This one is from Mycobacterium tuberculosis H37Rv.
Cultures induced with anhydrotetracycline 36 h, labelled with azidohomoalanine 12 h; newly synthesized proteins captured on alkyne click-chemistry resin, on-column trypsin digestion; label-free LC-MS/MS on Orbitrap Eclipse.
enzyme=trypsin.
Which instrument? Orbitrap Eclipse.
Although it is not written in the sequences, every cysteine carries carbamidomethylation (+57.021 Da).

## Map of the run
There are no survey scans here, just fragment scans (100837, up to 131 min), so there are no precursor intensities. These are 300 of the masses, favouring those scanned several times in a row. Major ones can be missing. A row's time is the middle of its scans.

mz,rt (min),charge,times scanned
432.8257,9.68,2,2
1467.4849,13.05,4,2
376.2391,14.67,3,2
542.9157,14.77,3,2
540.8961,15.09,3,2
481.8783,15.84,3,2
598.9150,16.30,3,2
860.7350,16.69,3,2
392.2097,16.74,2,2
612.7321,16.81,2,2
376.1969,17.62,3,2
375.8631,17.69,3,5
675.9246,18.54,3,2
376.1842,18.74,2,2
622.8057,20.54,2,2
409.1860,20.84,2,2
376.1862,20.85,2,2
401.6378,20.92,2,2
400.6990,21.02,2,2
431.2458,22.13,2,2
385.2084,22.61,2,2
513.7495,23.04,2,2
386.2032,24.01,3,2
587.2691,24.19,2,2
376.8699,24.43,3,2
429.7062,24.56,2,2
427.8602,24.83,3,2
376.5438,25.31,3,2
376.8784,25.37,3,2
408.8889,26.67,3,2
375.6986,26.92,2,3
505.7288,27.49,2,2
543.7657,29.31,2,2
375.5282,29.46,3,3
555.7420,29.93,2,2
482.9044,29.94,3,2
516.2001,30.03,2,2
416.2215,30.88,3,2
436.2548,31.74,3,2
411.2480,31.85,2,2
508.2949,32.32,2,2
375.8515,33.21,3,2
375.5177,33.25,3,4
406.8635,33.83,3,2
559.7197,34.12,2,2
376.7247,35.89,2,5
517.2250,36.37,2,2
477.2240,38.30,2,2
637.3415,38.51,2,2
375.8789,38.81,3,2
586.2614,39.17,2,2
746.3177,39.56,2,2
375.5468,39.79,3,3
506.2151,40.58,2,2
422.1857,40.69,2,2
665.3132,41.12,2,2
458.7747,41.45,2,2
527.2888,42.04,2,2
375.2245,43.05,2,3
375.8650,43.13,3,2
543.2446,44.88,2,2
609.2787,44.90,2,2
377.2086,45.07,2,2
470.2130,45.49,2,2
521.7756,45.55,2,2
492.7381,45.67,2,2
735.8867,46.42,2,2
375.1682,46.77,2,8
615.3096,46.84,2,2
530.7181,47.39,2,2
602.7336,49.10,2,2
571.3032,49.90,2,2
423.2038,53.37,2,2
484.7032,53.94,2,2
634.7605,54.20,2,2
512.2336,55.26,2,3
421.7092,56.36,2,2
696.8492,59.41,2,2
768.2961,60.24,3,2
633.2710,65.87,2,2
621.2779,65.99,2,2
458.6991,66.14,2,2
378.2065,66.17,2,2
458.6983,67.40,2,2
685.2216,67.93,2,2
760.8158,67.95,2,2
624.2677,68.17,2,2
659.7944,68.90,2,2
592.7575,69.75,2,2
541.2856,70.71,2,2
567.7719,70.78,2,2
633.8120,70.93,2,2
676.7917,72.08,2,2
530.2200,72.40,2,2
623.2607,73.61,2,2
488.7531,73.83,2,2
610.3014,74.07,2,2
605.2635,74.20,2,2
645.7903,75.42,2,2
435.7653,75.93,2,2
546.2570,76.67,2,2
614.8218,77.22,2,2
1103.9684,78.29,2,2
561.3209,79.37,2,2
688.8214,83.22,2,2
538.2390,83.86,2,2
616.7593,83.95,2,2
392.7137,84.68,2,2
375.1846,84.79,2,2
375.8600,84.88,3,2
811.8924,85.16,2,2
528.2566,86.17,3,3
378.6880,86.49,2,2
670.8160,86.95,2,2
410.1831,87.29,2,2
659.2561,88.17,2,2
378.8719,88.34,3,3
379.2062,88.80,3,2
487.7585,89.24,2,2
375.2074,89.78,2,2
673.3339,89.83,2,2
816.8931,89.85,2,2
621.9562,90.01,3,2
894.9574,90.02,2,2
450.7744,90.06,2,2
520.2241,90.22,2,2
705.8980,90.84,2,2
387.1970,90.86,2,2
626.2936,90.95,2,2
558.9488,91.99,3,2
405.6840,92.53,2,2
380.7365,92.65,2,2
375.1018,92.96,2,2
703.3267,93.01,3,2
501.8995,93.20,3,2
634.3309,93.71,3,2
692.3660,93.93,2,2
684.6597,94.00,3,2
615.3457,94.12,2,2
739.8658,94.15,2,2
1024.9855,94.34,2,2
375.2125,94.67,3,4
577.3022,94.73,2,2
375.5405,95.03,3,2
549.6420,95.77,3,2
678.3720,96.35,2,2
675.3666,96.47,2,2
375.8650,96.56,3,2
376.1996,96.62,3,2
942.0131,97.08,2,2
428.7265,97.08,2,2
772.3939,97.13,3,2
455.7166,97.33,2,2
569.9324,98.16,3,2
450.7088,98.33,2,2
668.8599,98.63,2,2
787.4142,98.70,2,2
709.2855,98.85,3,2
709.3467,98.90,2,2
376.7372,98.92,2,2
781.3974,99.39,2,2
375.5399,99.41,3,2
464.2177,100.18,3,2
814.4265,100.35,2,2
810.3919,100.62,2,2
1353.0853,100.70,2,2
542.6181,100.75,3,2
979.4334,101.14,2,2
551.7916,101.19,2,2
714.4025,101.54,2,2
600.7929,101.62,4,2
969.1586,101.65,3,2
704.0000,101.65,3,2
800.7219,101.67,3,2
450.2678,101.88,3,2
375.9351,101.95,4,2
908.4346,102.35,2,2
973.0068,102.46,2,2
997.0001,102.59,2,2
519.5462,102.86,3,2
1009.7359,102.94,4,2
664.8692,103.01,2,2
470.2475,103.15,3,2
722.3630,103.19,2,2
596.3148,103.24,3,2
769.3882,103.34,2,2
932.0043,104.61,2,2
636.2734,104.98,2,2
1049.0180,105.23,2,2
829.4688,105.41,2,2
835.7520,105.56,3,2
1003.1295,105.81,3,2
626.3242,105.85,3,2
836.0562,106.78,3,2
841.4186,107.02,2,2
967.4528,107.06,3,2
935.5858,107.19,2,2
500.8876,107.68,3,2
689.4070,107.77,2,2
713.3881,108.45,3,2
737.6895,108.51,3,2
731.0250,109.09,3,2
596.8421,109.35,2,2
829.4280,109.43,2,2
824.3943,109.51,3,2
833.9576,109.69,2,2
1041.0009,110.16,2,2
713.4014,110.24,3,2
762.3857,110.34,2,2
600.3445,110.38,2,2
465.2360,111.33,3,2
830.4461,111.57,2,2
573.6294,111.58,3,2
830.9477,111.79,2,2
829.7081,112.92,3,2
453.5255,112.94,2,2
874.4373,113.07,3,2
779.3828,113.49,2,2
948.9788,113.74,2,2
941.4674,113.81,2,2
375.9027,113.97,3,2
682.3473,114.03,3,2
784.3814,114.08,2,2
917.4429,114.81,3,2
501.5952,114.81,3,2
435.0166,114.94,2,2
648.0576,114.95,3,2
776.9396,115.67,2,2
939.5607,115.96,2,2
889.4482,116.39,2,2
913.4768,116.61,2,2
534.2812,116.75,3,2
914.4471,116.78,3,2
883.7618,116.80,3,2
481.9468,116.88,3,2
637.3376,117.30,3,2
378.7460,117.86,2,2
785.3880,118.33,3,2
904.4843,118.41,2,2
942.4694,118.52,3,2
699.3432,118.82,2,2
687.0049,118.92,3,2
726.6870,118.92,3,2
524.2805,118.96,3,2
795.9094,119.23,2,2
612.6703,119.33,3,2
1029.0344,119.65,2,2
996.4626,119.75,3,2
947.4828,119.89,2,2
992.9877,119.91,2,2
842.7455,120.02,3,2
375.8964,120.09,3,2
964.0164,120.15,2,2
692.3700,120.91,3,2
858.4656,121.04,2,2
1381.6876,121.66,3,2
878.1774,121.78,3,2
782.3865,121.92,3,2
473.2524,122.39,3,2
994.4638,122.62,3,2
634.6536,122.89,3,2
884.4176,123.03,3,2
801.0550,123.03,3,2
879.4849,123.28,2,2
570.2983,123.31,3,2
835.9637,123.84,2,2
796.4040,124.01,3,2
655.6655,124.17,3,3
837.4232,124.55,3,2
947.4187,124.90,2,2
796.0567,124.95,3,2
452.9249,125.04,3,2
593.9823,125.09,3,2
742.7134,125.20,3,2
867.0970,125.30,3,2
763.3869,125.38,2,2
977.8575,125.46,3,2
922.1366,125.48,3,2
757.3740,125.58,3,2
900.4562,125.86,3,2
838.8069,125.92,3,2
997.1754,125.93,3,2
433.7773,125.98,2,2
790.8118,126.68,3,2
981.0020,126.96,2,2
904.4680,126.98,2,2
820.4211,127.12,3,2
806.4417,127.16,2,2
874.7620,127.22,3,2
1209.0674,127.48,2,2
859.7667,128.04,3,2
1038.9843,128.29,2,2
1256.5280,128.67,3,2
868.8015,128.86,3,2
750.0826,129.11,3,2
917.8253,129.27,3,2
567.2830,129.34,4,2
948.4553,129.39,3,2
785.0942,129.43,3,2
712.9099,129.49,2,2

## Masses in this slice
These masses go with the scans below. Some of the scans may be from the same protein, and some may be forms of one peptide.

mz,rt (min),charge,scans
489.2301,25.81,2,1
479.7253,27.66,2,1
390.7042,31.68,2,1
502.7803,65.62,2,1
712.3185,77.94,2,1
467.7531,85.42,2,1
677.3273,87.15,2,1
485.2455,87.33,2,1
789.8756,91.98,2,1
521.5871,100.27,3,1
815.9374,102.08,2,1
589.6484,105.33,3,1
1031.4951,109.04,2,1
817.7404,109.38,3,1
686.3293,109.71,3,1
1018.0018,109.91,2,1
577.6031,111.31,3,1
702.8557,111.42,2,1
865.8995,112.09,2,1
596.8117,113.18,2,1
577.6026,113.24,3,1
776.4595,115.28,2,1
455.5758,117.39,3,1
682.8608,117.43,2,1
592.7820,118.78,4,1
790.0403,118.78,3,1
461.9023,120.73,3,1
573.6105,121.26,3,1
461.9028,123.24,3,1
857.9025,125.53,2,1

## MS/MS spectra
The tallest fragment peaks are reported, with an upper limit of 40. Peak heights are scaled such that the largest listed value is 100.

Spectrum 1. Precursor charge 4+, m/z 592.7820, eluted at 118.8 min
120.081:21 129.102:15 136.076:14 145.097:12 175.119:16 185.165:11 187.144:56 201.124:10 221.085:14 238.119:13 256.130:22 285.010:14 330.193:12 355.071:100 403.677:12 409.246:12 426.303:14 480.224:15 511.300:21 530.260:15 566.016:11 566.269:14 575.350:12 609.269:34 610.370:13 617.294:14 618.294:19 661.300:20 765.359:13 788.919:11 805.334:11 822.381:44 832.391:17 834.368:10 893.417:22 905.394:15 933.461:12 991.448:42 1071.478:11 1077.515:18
Marked peaks:
* 120.081 = immonium F
* 129.102 = y1-H2O+
* 136.076 = immonium Y
* 145.097 = a2+
* 256.130 = b3-H2O+
* 480.224 = b9++
* 511.300 = y4+
* 530.260 = y9-H2O++
* 566.269 = y10-NH3++
* 610.370 = y5+
* 661.300 = y17+++
* 832.391 = y14-NH3++
* 933.461 = y7+
* 991.448 = y17++
* 1077.515 = y9+
Top candidate: ATTIGDEDRNFAGSCYVHVQK
Probability: 90%
Probably co-isolated: SGWDDLVLAGGVESMSR/3 at m/z 593.62, with y1+ 175.119, y5+ 609.269, y7+ 765.359, y8+ 822.381, y9+ 893.417

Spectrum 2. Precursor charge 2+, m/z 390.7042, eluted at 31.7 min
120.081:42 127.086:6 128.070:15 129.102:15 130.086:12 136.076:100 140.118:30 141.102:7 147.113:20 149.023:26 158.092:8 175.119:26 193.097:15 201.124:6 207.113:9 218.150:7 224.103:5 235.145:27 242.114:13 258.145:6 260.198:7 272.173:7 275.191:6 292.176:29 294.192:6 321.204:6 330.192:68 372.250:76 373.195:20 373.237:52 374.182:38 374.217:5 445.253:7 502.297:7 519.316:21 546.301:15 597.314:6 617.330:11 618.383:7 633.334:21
Marked peaks:
* 120.081 = immonium F
* 158.092 = y1-NH3+
* 175.119 = y1+
* 207.113 = a2+
* 445.253 = y4+
* 546.301 = y5+
* 633.334 = y6+
Top candidate: FSTNGVR
Probability: 98%

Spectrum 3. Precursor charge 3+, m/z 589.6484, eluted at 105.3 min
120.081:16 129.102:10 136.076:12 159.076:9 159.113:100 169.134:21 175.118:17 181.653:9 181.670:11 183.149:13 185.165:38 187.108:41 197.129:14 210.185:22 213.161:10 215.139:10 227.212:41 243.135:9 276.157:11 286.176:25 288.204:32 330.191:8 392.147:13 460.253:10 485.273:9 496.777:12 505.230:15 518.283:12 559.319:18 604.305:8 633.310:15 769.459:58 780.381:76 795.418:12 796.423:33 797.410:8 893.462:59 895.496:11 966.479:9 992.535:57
Marked peaks:
* 175.118 = y1+
* 215.139 = a2+
* 243.135 = b2+
* 288.204 = y2+
* 460.253 = y4+
* 559.319 = y5+
* 769.459 = y7+
Top candidate: ELEEAGGQALPIVGDIR
Probability: 90%

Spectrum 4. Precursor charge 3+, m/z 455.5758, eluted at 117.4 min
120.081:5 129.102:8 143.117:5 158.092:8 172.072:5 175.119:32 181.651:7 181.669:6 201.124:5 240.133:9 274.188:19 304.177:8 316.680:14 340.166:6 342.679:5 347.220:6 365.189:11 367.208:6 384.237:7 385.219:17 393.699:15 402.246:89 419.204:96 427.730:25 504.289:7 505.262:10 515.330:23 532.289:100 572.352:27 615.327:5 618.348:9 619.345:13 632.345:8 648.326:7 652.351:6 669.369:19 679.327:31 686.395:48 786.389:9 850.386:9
Marked peaks:
* 120.081 = immonium F
* 158.092 = y1-NH3+
* 172.072 = internal NG
* 175.119 = y1+
* 274.188 = y2+
* 304.177 = b2+
* 340.166 = b5++
* 384.237 = y3-H2O+
* 385.219 = y3-NH3+
* 402.246 = y3+
* 419.204 = b3+
* 515.330 = y4+
* 532.289 = b4+
* 572.352 = y5+
* 615.327 = b5-CH4SO+
* 669.369 = y6-NH3+
* 679.327 = b5+
* 686.395 = y6+
* 786.389 = b7-CH4SO+
* 850.386 = b7+
Top candidate: RFDLM[Oxidation]NGIQVR
Probability: 99%

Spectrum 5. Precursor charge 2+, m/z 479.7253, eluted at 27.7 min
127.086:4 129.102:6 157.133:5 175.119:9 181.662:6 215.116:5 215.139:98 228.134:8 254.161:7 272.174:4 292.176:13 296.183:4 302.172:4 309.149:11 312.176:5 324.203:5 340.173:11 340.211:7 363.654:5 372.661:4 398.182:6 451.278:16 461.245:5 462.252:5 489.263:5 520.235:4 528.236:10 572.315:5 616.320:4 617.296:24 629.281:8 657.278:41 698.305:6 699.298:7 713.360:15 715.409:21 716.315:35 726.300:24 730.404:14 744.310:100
Marked peaks:
* 215.139 = y2+
* 254.161 = b2+
* 302.172 = y3+
* 363.654 = b6-H2O++
* 372.661 = b6++
* 528.236 = b4+
* 629.281 = a5+
* 657.278 = b5+
* 716.315 = a6+
* 726.300 = b6-H2O+
* 744.310 = b6+
Top candidate: RPCNESPV
Probability: 98%

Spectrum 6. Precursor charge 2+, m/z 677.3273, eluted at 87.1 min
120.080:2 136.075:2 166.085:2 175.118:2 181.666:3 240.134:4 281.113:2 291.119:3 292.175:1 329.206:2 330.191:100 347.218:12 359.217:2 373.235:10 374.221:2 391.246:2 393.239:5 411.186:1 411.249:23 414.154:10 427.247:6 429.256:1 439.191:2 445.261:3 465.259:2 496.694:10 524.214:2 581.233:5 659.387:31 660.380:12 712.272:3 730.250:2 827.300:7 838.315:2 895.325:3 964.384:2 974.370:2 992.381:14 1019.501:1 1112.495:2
Marked peaks: no assignments
Top candidate: no peptide assigned

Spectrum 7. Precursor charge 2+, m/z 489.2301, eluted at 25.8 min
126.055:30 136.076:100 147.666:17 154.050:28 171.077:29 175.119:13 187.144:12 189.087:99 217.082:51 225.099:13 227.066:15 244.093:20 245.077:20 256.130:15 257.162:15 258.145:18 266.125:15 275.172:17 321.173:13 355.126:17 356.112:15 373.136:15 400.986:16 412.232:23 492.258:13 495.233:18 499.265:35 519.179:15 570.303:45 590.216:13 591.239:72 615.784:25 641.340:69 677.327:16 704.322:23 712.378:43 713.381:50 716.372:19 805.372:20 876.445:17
Marked peaks:
* 175.119 = y1+
* 256.130 = b3-H2O+
* 591.239 = y5+
* 704.322 = y6+
* 805.372 = y7+
Top candidate: ATTIGDEDR
Probability: 90%
Probably co-isolated: SEQDEYAAASHQK/3 at m/z 488.55, with b2+ 217.082, y2+ 275.172, y3+ 412.232, y4+ 499.265, y5+ 570.303, y6+ 641.340, y7+ 712.378

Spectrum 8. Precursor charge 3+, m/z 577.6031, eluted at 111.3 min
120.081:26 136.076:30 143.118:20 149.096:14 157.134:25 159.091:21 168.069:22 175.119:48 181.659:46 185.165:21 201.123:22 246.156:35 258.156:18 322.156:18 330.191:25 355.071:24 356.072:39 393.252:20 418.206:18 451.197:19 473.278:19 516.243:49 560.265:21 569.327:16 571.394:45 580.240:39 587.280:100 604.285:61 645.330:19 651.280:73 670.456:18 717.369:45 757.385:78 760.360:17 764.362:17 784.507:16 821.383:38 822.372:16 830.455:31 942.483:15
Marked peaks:
* 136.076 = immonium Y
* 175.119 = y1+
* 258.156 = y2-CH4SO+
* 322.156 = y2+
* 451.197 = y3+
* 516.243 = y4-CH4SO+
* 580.240 = y4+
* 587.280 = y5-CH4SO+
* 651.280 = y5+
* 757.385 = y7-CH4SO+
* 764.362 = y6+
* 821.383 = y7+
Top candidate: YGMTLCALGIAEEM[Oxidation]R
Probability: 99%

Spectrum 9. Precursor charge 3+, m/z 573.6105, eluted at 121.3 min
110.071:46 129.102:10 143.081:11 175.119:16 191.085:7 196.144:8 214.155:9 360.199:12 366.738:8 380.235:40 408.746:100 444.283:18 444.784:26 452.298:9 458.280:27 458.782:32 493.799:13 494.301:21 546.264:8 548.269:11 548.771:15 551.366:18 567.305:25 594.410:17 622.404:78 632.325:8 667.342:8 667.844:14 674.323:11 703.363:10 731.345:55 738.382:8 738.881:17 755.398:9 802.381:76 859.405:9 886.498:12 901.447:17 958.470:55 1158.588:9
Marked peaks:
* 110.071 = immonium H
* 175.119 = y1+
* 191.085 = a2+
* 859.405 = y7+
* 958.470 = y8+
* 1158.588 = y10+
Top candidate: SMGDAVTVVDEVHGFR
Probability: 90%
Probably co-isolated: RVPVVAHGVAGGAGEGQR/3 at m/z 572.98, with y3+ 360.199, b4+ 452.298, y5+ 546.264, b5+ 551.366, b6+ 622.404, y7+ 674.323, y8+ 731.345, y9+ 802.381, y10+ 901.447

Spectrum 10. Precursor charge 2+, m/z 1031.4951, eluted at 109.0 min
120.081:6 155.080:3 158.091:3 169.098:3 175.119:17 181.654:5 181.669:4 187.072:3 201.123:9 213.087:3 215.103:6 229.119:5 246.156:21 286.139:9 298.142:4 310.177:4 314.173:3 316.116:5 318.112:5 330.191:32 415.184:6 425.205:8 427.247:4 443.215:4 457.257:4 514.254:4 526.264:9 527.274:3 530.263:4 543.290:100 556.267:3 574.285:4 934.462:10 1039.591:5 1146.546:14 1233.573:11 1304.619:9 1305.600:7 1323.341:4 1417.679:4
Marked peaks:
* 158.091 = y1-NH3+
* 169.098 = internal PA
* 175.119 = y1+
* 187.072 = internal DA
* 201.123 = a2+
* 213.087 = internal PD
* 215.103 = internal VD
* 229.119 = b2+
* 246.156 = y2+
* 286.139 = internal VDA
* 298.142 = internal PAE
* 310.177 = b3-H2O+
* 314.173 = internal VVD
* 318.112 = internal DAM
* 425.205 = b4-H2O+
* 443.215 = b4+
* 514.254 = b5+
* 526.264 = y5-NH3+
* 543.290 = y5+
* 934.462 = y8+
* 1146.546 = y10+
* 1233.573 = y11+
* 1304.619 = y12+
* 1417.679 = y13+
Top candidate: EVVDAMLASPDYLDPAEAR
Probability: 99%

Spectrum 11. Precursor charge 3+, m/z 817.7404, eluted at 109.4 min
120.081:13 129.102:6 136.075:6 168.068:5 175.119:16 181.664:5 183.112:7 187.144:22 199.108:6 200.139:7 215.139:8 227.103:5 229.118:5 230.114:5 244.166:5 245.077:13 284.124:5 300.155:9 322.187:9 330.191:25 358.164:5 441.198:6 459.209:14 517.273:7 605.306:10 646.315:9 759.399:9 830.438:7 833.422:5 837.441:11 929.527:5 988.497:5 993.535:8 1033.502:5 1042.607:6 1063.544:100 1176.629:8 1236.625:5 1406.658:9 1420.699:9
Marked peaks:
* 175.119 = y1+
* 229.118 = b2+
* 300.155 = b3+
* 517.273 = y5+
* 646.315 = y6+
* 759.399 = y7+
* 830.438 = y8+
Top candidate: IDAILADVAPADGPDDAALEAAAER picked at isotope +1
Probability: 90%

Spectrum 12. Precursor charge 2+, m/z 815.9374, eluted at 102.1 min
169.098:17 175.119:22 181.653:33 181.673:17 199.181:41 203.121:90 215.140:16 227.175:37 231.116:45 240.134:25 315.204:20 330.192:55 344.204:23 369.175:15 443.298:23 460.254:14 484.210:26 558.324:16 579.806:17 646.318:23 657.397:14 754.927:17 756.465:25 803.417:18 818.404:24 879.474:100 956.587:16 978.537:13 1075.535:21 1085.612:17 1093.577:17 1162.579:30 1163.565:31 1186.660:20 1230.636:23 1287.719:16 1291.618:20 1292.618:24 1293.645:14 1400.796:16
Marked peaks:
* 175.119 = y1+
* 199.181 = a2+
* 227.175 = b2+
* 460.254 = y4+
* 646.318 = y6+
* 818.404 = y8+
* 1075.535 = y11+
* 1162.579 = y12+
* 1291.618 = y13+
* 1292.618 = y13+ isotope
Top candidate: LLLESGSITAGEIGDR
Probability: 99%
Probably co-isolated: MVLTTETVVVDKPAK/2 at m/z 815.96, with b2+ 231.116, y3+ 315.204, b3+ 344.204, y4+ 443.298, y5+ 558.324, y6+ 657.397, y7+ 756.465, y9+ 956.587, y12+ 1287.719, y13+ 1400.796

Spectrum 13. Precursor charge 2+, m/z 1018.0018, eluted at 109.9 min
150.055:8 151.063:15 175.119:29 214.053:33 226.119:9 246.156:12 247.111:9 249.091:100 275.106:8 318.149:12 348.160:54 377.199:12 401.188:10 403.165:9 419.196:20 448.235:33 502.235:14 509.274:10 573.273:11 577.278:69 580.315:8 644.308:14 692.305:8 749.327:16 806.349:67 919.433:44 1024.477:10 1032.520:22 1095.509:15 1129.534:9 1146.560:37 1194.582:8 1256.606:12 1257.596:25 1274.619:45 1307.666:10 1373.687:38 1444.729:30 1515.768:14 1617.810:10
Marked peaks:
* 175.119 = y1+
* 246.156 = y2+
* 247.111 = internal M[Oxidation]V
* 249.091 = b2+
* 318.149 = internal M[Oxidation]VA
* 348.160 = b3+
* 377.199 = y3+
* 401.188 = b4-H2O+
* 403.165 = internal EAMA
* 419.196 = b4+
* 448.235 = y4+
* 502.235 = b5-H2O+
* 573.273 = b6-H2O+
* 577.278 = y5+
* 644.308 = b7-H2O+
* 692.305 = y6+
* 749.327 = y7+
* 806.349 = y8+
* 919.433 = y9+
* 1032.520 = y10+
* 1129.534 = y11-NH3+
* 1146.560 = y11+
* 1256.606 = y12-H2O+
* 1257.596 = y12-NH3+
* 1274.619 = y12+
* 1373.687 = y13+
* 1444.729 = y14+
* 1515.768 = y15+
Top candidate: TM[Oxidation]VATAAVQNLLGGDEAMAR
Probability: 99%

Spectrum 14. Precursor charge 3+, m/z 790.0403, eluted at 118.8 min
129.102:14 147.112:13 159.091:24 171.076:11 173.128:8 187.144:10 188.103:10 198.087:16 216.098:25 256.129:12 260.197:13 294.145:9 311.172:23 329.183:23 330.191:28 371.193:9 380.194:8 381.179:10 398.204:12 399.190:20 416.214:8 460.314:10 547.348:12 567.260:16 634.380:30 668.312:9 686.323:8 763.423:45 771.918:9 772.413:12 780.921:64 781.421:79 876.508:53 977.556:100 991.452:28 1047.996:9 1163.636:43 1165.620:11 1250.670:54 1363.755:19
Marked peaks:
* 129.102 = y1-H2O+
* 147.112 = y1+
* 256.129 = b3-H2O+
* 991.452 = y17++
* 1047.996 = y18++
Top candidate: ATTIGDEDRNFAGSCYVHVQK
Probability: 60%
Probably co-isolated: QSLSWTLESSSLLK/2 at m/z 789.92, with b2+ 216.098, y2+ 260.197, b3+ 329.183, b4+ 416.214, y4+ 460.314, y5+ 547.348, y6+ 634.380, y7+ 763.423, y8+ 876.508, y9+ 977.556, y10+ 1163.636, y11+ 1250.670, y12+ 1363.755

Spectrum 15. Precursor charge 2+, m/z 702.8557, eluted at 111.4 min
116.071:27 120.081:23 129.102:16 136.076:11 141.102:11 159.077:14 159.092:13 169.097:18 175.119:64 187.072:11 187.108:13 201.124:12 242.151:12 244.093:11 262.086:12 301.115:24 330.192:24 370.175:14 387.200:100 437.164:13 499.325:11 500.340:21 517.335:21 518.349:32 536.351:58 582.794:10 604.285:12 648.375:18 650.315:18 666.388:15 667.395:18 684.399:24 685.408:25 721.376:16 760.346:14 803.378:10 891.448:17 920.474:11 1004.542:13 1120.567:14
Marked peaks: no assignments
Top candidate: unassigned

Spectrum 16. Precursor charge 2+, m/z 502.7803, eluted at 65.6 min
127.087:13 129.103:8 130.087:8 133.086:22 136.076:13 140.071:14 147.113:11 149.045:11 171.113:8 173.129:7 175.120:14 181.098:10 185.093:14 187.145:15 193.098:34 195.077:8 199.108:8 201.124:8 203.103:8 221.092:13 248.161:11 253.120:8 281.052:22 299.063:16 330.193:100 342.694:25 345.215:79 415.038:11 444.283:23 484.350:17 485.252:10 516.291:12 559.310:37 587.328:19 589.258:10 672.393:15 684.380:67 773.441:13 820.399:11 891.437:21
Marked peaks:
* 129.103 = y1-H2O+
* 130.087 = y1-NH3+
* 147.113 = y1+
* 248.161 = y2+
* 345.215 = y3+
Top candidate: AIGFRDPTK
Probability: 30%
Probably co-isolated: ETTLDVPTK/2 at m/z 502.27, with y4+ 444.283, y5+ 559.310, y6+ 672.393, y7+ 773.441

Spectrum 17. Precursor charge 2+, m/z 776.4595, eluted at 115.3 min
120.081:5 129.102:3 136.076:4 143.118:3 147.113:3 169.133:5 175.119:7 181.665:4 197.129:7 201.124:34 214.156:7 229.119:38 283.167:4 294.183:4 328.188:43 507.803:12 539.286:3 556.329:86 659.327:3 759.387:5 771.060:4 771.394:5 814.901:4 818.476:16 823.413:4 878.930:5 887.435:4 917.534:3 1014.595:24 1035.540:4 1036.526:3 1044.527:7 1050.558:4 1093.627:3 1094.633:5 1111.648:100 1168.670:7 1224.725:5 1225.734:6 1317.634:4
Marked peaks:
* 169.133 = internal PV-CO
* 175.119 = y1+
* 197.129 = internal PV
* 201.124 = a2+
* 229.119 = b2+
* 294.183 = internal PPV
* 328.188 = b3+
* 507.803 = y10++
* 556.329 = y11++
* 818.476 = y8+
* 917.534 = y9+
* 1014.595 = y10+
* 1093.627 = y11-H2O+
* 1094.633 = y11-NH3+
* 1111.648 = y11+
* 1224.725 = y12+
* 1225.734 = y12+ isotope
Top candidate: DIVLPPVGTATTLVR
Probability: 99%

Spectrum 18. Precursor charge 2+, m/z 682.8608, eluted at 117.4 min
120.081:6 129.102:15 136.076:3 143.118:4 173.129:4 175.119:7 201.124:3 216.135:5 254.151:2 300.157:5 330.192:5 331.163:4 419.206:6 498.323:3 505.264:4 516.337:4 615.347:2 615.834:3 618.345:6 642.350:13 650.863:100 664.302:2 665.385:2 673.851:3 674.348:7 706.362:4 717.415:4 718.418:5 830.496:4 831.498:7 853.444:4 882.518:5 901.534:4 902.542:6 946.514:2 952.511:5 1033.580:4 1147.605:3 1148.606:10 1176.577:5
Marked peaks:
* 120.081 = immonium F
* 175.119 = y1+
* 331.163 = b5-H2O++
* 419.206 = b3+
* 650.863 = precursor-CH4SO++
* 673.851 = precursor-H2O++
* 674.348 = precursor-NH3++
* 882.518 = y8-CH4SO+
* 946.514 = y8+
Top candidate: RFDLM[Oxidation]NGIQVR
Probability: 60%

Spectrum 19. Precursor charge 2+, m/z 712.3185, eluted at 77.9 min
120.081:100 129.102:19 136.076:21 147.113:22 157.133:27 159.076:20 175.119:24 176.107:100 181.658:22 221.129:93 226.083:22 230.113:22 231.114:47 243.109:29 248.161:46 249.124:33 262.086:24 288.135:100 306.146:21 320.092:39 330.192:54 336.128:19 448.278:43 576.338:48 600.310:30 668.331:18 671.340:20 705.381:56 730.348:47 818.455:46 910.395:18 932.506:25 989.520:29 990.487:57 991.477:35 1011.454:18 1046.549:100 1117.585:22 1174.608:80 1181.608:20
Marked peaks:
* 120.081 = immonium F
* 175.119 = y1+
* 262.086 = b2+
* 730.348 = y7+
Top candidate: NM[Oxidation]FLGDPAGNTDR
Probability: 90%
Probably co-isolated: FTGAGGNLEQTVTK/2 at m/z 711.87, with y1+ 147.113, y2+ 248.161, b2+ 249.124, b3+ 306.146, y4+ 448.278, y5+ 576.338, y6+ 705.381, y8+ 932.506, y9+ 989.520, y10+ 1046.549, y11+ 1117.585, y12+ 1174.608

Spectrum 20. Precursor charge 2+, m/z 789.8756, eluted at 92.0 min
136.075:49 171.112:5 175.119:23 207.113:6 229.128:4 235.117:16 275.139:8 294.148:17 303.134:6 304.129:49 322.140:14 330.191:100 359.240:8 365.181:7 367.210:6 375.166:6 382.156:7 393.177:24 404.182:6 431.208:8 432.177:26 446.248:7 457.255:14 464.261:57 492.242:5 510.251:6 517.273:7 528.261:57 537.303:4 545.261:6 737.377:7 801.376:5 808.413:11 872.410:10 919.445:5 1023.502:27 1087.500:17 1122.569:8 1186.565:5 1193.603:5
Marked peaks:
* 136.075 = immonium Y
* 171.112 = internal AV
* 235.117 = internal PH
* 294.148 = y2+
* 304.129 = b3-H2O+
* 322.140 = b3+
* 365.181 = a4+
* 367.210 = y3-CH4SO+
* 375.166 = b4-H2O+
* 382.156 = internal PHM[Oxidation]
* 393.177 = b4+
* 431.208 = y3+
* 464.261 = y4-CH4SO+
* 492.242 = b5+
* 510.251 = y4-H2O+
* 528.261 = y4+
* 737.377 = y6-CH4SO+
* 801.376 = y6+
* 808.413 = y7-CH4SO+
* 872.410 = y7+
* 1023.502 = y9-CH4SO+
* 1087.500 = y9+
* 1122.569 = y10-CH4SO+
* 1186.565 = y10+
* 1193.603 = y11-CH4SO+
Top candidate: GTYAVSQACIPHM[Oxidation]K
Probability: 99%

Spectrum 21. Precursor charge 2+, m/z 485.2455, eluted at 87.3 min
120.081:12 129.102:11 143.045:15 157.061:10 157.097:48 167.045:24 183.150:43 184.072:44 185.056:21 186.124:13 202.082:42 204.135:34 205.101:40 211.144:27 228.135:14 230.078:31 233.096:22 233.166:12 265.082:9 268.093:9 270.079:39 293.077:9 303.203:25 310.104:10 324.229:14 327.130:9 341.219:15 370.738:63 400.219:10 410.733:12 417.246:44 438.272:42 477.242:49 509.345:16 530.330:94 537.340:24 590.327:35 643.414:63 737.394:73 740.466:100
Marked peaks:
* 120.081 = immonium F
* 205.101 = a2+
* 233.096 = b2+
* 477.242 = y5+
* 590.327 = y6+
* 737.394 = y7+
Top candidate: TMFISGASR
Probability: 90%
Probably co-isolated: NDPLLNVGK/2 at m/z 485.27, with y2+ 204.135, b2+ 230.078, y3+ 303.203, b3+ 327.130, y4+ 417.246, y5+ 530.330, y6+ 643.414, y7+ 740.466

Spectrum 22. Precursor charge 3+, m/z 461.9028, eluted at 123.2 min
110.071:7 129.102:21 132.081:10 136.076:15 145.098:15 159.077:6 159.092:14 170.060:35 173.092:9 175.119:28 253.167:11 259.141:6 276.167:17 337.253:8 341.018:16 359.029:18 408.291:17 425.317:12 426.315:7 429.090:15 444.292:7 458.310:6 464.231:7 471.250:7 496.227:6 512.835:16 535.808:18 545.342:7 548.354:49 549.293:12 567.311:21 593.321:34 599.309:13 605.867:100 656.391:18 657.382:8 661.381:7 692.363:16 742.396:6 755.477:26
Marked peaks:
* 129.102 = y1-H2O+
* 136.076 = immonium Y
* 159.092 = immonium W
* 496.227 = y4+
* 567.311 = y10-CH4SO++
* 599.309 = y10++
Top candidate: WLRPTAYMM[Oxidation]AK
Probability: 35%
Other candidates: WLRPTAYM[Oxidation]MAK 25%
Localization is not certain.

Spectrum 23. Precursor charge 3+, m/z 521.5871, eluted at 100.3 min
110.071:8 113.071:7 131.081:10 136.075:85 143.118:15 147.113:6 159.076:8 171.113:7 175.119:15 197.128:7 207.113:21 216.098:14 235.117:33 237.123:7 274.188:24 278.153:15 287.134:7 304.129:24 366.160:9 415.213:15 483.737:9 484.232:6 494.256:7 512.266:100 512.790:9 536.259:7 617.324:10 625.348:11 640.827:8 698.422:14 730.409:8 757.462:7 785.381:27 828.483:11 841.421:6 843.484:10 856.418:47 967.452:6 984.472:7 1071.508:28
Relative to scan 20, this peptide measures about 16.00 Da lighter. Moved by the same mass: scan 20's y2+ to 278.153, y3+ to 415.213, y4+ to 512.266, y6+ to 785.381, y7+ to 856.418.
Marked peaks:
* 110.071 = immonium H
* 131.081 = a2+
* 136.075 = immonium Y
* 143.118 = internal AV-CO
* 147.113 = y1+
* 159.076 = b2+
* 171.113 = internal AV
* 216.098 = internal SQ
* 235.117 = internal PH
* 278.153 = y2+
* 287.134 = internal SQA
* 304.129 = b3-H2O+
* 366.160 = internal PHM
* 415.213 = y3+
* 484.232 = y8-NH3++
* 494.256 = y4-H2O+
* 512.266 = y4+
* 536.259 = y9++
* 625.348 = y5+
* 785.381 = y6+
* 856.418 = y7+
* 967.452 = y8-NH3+
* 984.472 = y8+
* 1071.508 = y9+
Top candidate: GTYAVSQACIPHMK
Probability: 99%

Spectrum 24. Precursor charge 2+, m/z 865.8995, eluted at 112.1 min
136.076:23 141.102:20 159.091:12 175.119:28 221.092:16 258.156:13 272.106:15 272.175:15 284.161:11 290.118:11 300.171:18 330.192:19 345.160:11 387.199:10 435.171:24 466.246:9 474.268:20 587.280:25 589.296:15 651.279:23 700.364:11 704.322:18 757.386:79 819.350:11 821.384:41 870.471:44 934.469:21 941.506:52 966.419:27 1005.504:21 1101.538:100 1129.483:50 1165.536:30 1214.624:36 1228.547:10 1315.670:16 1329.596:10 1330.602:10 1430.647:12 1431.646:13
The same neutral mass as scan 8, in a different charge state. Shared peaks include that scan's y1+, y5+ and y7+.
Marked peaks:
* 136.076 = immonium Y
* 175.119 = y1+
* 221.092 = b2+
* 258.156 = y2-CH4SO+
* 272.106 = internal GMT-H2O
* 290.118 = internal GMT
* 345.160 = internal LCA
* 387.199 = y3-CH4SO+
* 435.171 = b4-H2O+
* 587.280 = y5-CH4SO+
* 651.279 = y5+
* 700.364 = y6-CH4SO+
* 757.386 = y7-CH4SO+
* 821.384 = y7+
* 870.471 = y8-CH4SO+
* 934.469 = y8+
* 941.506 = y9-CH4SO+
* 1005.504 = y9+
* 1101.538 = y10-CH4SO+
* 1165.536 = y10+
* 1214.624 = y11-CH4SO+
* 1315.670 = y12-CH4SO+
Top candidate: YGMTLCALGIAEEM[Oxidation]R
Probability: 99%

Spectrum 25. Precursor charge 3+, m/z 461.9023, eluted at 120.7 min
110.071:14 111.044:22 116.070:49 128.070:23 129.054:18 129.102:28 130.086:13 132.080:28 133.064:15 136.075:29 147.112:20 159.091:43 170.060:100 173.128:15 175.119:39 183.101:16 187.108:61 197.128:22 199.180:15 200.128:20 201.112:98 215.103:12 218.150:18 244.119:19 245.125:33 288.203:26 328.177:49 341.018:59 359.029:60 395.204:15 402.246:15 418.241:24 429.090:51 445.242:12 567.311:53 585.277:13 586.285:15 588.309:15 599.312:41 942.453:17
Marked peaks:
* 129.102 = y1-H2O+
* 130.086 = y1-NH3+
* 136.075 = immonium Y
* 147.112 = y1+
* 159.091 = immonium W
* 218.150 = y2+
* 567.311 = y10-CH4SO++
* 599.312 = y10++
Top candidate: WLRPTAYM[Oxidation]MAK
Probability: 55%
Other candidates: WLRPTAYMM[Oxidation]AK 35%
Localization is not certain.

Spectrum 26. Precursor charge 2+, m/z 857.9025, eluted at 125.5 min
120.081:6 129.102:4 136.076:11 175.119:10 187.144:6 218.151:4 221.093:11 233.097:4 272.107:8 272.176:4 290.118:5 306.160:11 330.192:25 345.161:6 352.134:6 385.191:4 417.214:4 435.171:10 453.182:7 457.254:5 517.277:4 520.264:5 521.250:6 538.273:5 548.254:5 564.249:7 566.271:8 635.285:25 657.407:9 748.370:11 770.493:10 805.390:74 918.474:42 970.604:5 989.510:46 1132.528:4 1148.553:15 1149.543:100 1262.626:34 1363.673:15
Compared with scan 24, this peptide measures about 15.99 Da lighter. Shared peaks include that scan's b2+ and y1+. Shifted by that mass: scan 24's y5+ to 635.285, y7+ to 805.390, y8+ to 918.474, y9+ to 989.510, y10+ to 1149.543.
Marked peaks:
* 136.076 = immonium Y
* 175.119 = y1+
* 221.093 = b2+
* 233.097 = internal MT
* 272.107 = internal GMT-H2O
* 290.118 = internal GMT
* 306.160 = y2+
* 345.161 = internal LCA
* 352.134 = b3+
* 435.171 = b4-H2O+
* 453.182 = b4+
* 538.273 = a5+
* 548.254 = b5-H2O+
* 564.249 = y4+
* 566.271 = b5+
* 635.285 = y5+
* 748.370 = y6+
* 805.390 = y7+
* 918.474 = y8+
* 989.510 = y9+
* 1149.543 = y10+
* 1262.626 = y11+
* 1363.673 = y12+
Top candidate: YGMTLCALGIAEEMR
Probability: 99%

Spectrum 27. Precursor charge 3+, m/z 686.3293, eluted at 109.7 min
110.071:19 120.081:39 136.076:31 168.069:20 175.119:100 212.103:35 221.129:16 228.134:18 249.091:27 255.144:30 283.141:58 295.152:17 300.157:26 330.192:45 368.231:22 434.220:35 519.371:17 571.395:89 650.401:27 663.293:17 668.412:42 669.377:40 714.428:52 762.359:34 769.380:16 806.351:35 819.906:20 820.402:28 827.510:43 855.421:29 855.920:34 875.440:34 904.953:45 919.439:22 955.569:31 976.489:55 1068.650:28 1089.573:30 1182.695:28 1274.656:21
Marked peaks: no assignments
Top candidate: no confident match

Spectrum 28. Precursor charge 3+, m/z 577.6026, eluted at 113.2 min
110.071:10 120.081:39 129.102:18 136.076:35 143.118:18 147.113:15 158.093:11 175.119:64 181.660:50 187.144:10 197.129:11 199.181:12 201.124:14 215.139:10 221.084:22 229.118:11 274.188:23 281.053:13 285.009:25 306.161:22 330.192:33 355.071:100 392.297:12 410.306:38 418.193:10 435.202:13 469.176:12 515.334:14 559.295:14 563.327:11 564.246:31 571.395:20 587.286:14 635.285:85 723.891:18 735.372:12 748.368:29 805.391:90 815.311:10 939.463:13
Against scan 26, the neutral mass is about 16.00 Da heavier. Shared peaks include scan 26's y1+, y2+, y4+, y5+, y6+ and y7+. Shifted by that mass: that scan's b4+ to 469.176.
Marked peaks:
* 136.076 = immonium Y
* 158.093 = y1-NH3+
* 175.119 = y1+
* 306.161 = y2+
* 435.202 = y3+
* 469.176 = b4+
* 564.246 = y4+
* 635.285 = y5+
* 748.368 = y6+
* 805.391 = y7+
Top candidate: YGM[Oxidation]TLCALGIAEEMR
Probability: 99%

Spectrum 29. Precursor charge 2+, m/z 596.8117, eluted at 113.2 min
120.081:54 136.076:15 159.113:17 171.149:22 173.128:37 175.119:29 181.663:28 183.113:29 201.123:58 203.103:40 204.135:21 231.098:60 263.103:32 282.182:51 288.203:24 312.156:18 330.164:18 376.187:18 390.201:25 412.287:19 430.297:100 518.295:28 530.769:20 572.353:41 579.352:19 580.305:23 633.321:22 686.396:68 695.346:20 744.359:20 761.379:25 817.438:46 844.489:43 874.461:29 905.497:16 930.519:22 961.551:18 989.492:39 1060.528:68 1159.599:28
Relative to scan 4, this peptide measures about 172.10 Da lighter. The peaks in common include scan 4's y1+, y5+ and y6+.
Marked peaks:
* 120.081 = immonium F
* 175.119 = y1+
* 263.103 = b2+
* 376.187 = b3+
* 572.353 = y5+
* 686.396 = y6+
* 817.438 = y7+
* 930.519 = y8+
Top candidate: FDLMNGIQVR
Probability: 99%
Probably co-isolated: LSVVTEVADIQDKGEGK/3 at m/z 596.65, with b2+ 201.123, y2+ 204.135, y4+ 390.201, y5+ 518.295, y6+ 633.321, y7+ 761.379, y8+ 874.461, y9+ 989.492, y10+ 1060.528, y11+ 1159.599

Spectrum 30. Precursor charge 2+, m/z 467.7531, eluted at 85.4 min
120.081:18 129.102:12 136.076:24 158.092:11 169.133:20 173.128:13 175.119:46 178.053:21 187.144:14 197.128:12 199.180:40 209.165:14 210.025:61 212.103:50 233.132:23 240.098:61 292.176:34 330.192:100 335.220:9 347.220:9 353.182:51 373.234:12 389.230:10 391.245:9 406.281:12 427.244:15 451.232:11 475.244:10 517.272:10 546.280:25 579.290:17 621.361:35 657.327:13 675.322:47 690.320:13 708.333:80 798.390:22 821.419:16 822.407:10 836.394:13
Marked peaks:
* 120.081 = immonium F
* 158.092 = y1-NH3+
* 175.119 = y1+
* 199.180 = a2+
* 209.165 = b2-H2O+
* 451.232 = y3+
* 579.290 = y4+
* 690.320 = y5-H2O+
* 708.333 = y5+
* 821.419 = y6+
Top candidate: LIEQFER
Probability: 99%

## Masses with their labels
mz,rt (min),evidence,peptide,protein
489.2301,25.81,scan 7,ATTIGDEDR,dyp
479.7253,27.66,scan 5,RPCNESPV,mftC
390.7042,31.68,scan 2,FSTNGVR,mftC
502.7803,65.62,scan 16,AIGFRDPTK (only a guess),"dyp, if the peptide is right"
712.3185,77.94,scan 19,NM[Oxidation]FLGDPAGNTDR,dyp
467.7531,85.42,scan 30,LIEQFER,mftC
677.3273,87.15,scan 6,not assigned,-
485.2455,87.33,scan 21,TMFISGASR,Possible iron-regulated short-chain dehydrogenase/reductase (O05842)
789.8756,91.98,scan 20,GTYAVSQACIPHM[Oxidation]K,Possible iron-regulated short-chain dehydrogenase/reductase (O05842)
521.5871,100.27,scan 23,GTYAVSQACIPHMK,Possible iron-regulated short-chain dehydrogenase/reductase (O05842)
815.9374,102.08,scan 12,LLLESGSITAGEIGDR,Probable transcriptional regulatory protein (O53151)
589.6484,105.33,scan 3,ELEEAGGQALPIVGDIR,Possible iron-regulated short-chain dehydrogenase/reductase (O05842)
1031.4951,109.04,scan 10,EVVDAMLASPDYLDPAEAR,lipV
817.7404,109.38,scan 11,IDAILADVAPADGPDDAALEAAAER picked at isotope +1,Probable transcriptional regulatory protein (O53151)
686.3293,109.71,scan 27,not assigned,-
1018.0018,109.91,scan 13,TM[Oxidation]VATAAVQNLLGGDEAMAR,Possible iron-regulated short-chain dehydrogenase/reductase (O05842)
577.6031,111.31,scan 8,YGMTLCALGIAEEM[Oxidation]R,Possible iron-regulated short-chain dehydrogenase/reductase (O05842)
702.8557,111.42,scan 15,not assigned,-
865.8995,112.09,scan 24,YGMTLCALGIAEEM[Oxidation]R,Possible iron-regulated short-chain dehydrogenase/reductase (O05842)
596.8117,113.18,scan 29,FDLMNGIQVR,Possible iron-regulated short-chain dehydrogenase/reductase (O05842)
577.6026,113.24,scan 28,YGM[Oxidation]TLCALGIAEEMR,Possible iron-regulated short-chain dehydrogenase/reductase (O05842)
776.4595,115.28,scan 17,DIVLPPVGTATTLVR,lipV
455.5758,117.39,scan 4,RFDLM[Oxidation]NGIQVR,Possible iron-regulated short-chain dehydrogenase/reductase (O05842)
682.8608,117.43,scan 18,RFDLM[Oxidation]NGIQVR (uncertain),"Possible iron-regulated short-chain dehydrogenase/reductase (O05842), if the peptide is right"
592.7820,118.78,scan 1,ATTIGDEDRNFAGSCYVHVQK,dyp
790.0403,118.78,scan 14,ATTIGDEDRNFAGSCYVHVQK (uncertain),"dyp, if the peptide is right"
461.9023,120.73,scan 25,WLRPTAYM[Oxidation]MAK (site uncertain),Possible iron-regulated short-chain dehydrogenase/reductase (O05842)
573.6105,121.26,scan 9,SMGDAVTVVDEVHGFR,dyp
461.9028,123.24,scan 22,WLRPTAYMM[Oxidation]AK (only a guess),"Possible iron-regulated short-chain dehydrogenase/reductase (O05842), if the peptide is right"
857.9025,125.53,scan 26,YGMTLCALGIAEEMR,Possible iron-regulated short-chain dehydrogenase/reductase (O05842)

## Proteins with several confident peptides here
- Scans 1, 7, 9 and 19: 4 peptides of Dye-decolorizing peroxidase (dyp, I6Y4U9). These scans cover residues 122-137, 162-182 and 273-285 of its 335 residues. Scans 14 and 16 may belong here too.
- Scans 2, 5 and 30: 3 peptides of Mycofactocin maturase MftC (mftC, P9WJ79). These scans cover residues 8-14, 98-104 and 384-391 of its 391 residues.
- Scans 3, 4, 8, 13, 20, 21, 23, 24, 25, 26, 28 and 29: 8 peptides of Possible iron-regulated short-chain dehydrogenase/reductase (Rv3224, O05842). These scans cover residues 7-15, 55-71, 112-136, 156-181 and 194-213 of its 282 residues. Scans 18 and 22 may belong here too.
- Scans 10 and 17: 2 peptides of Lipase LipV (lipV, L0TC47). These scans cover residues 123-141 and 192-206 of its 261 residues.
- Scans 11 and 12: 2 peptides of Probable transcriptional regulatory protein (Rv1460, O53151). These scans cover residues 50-65 and 148-172 of its 268 residues.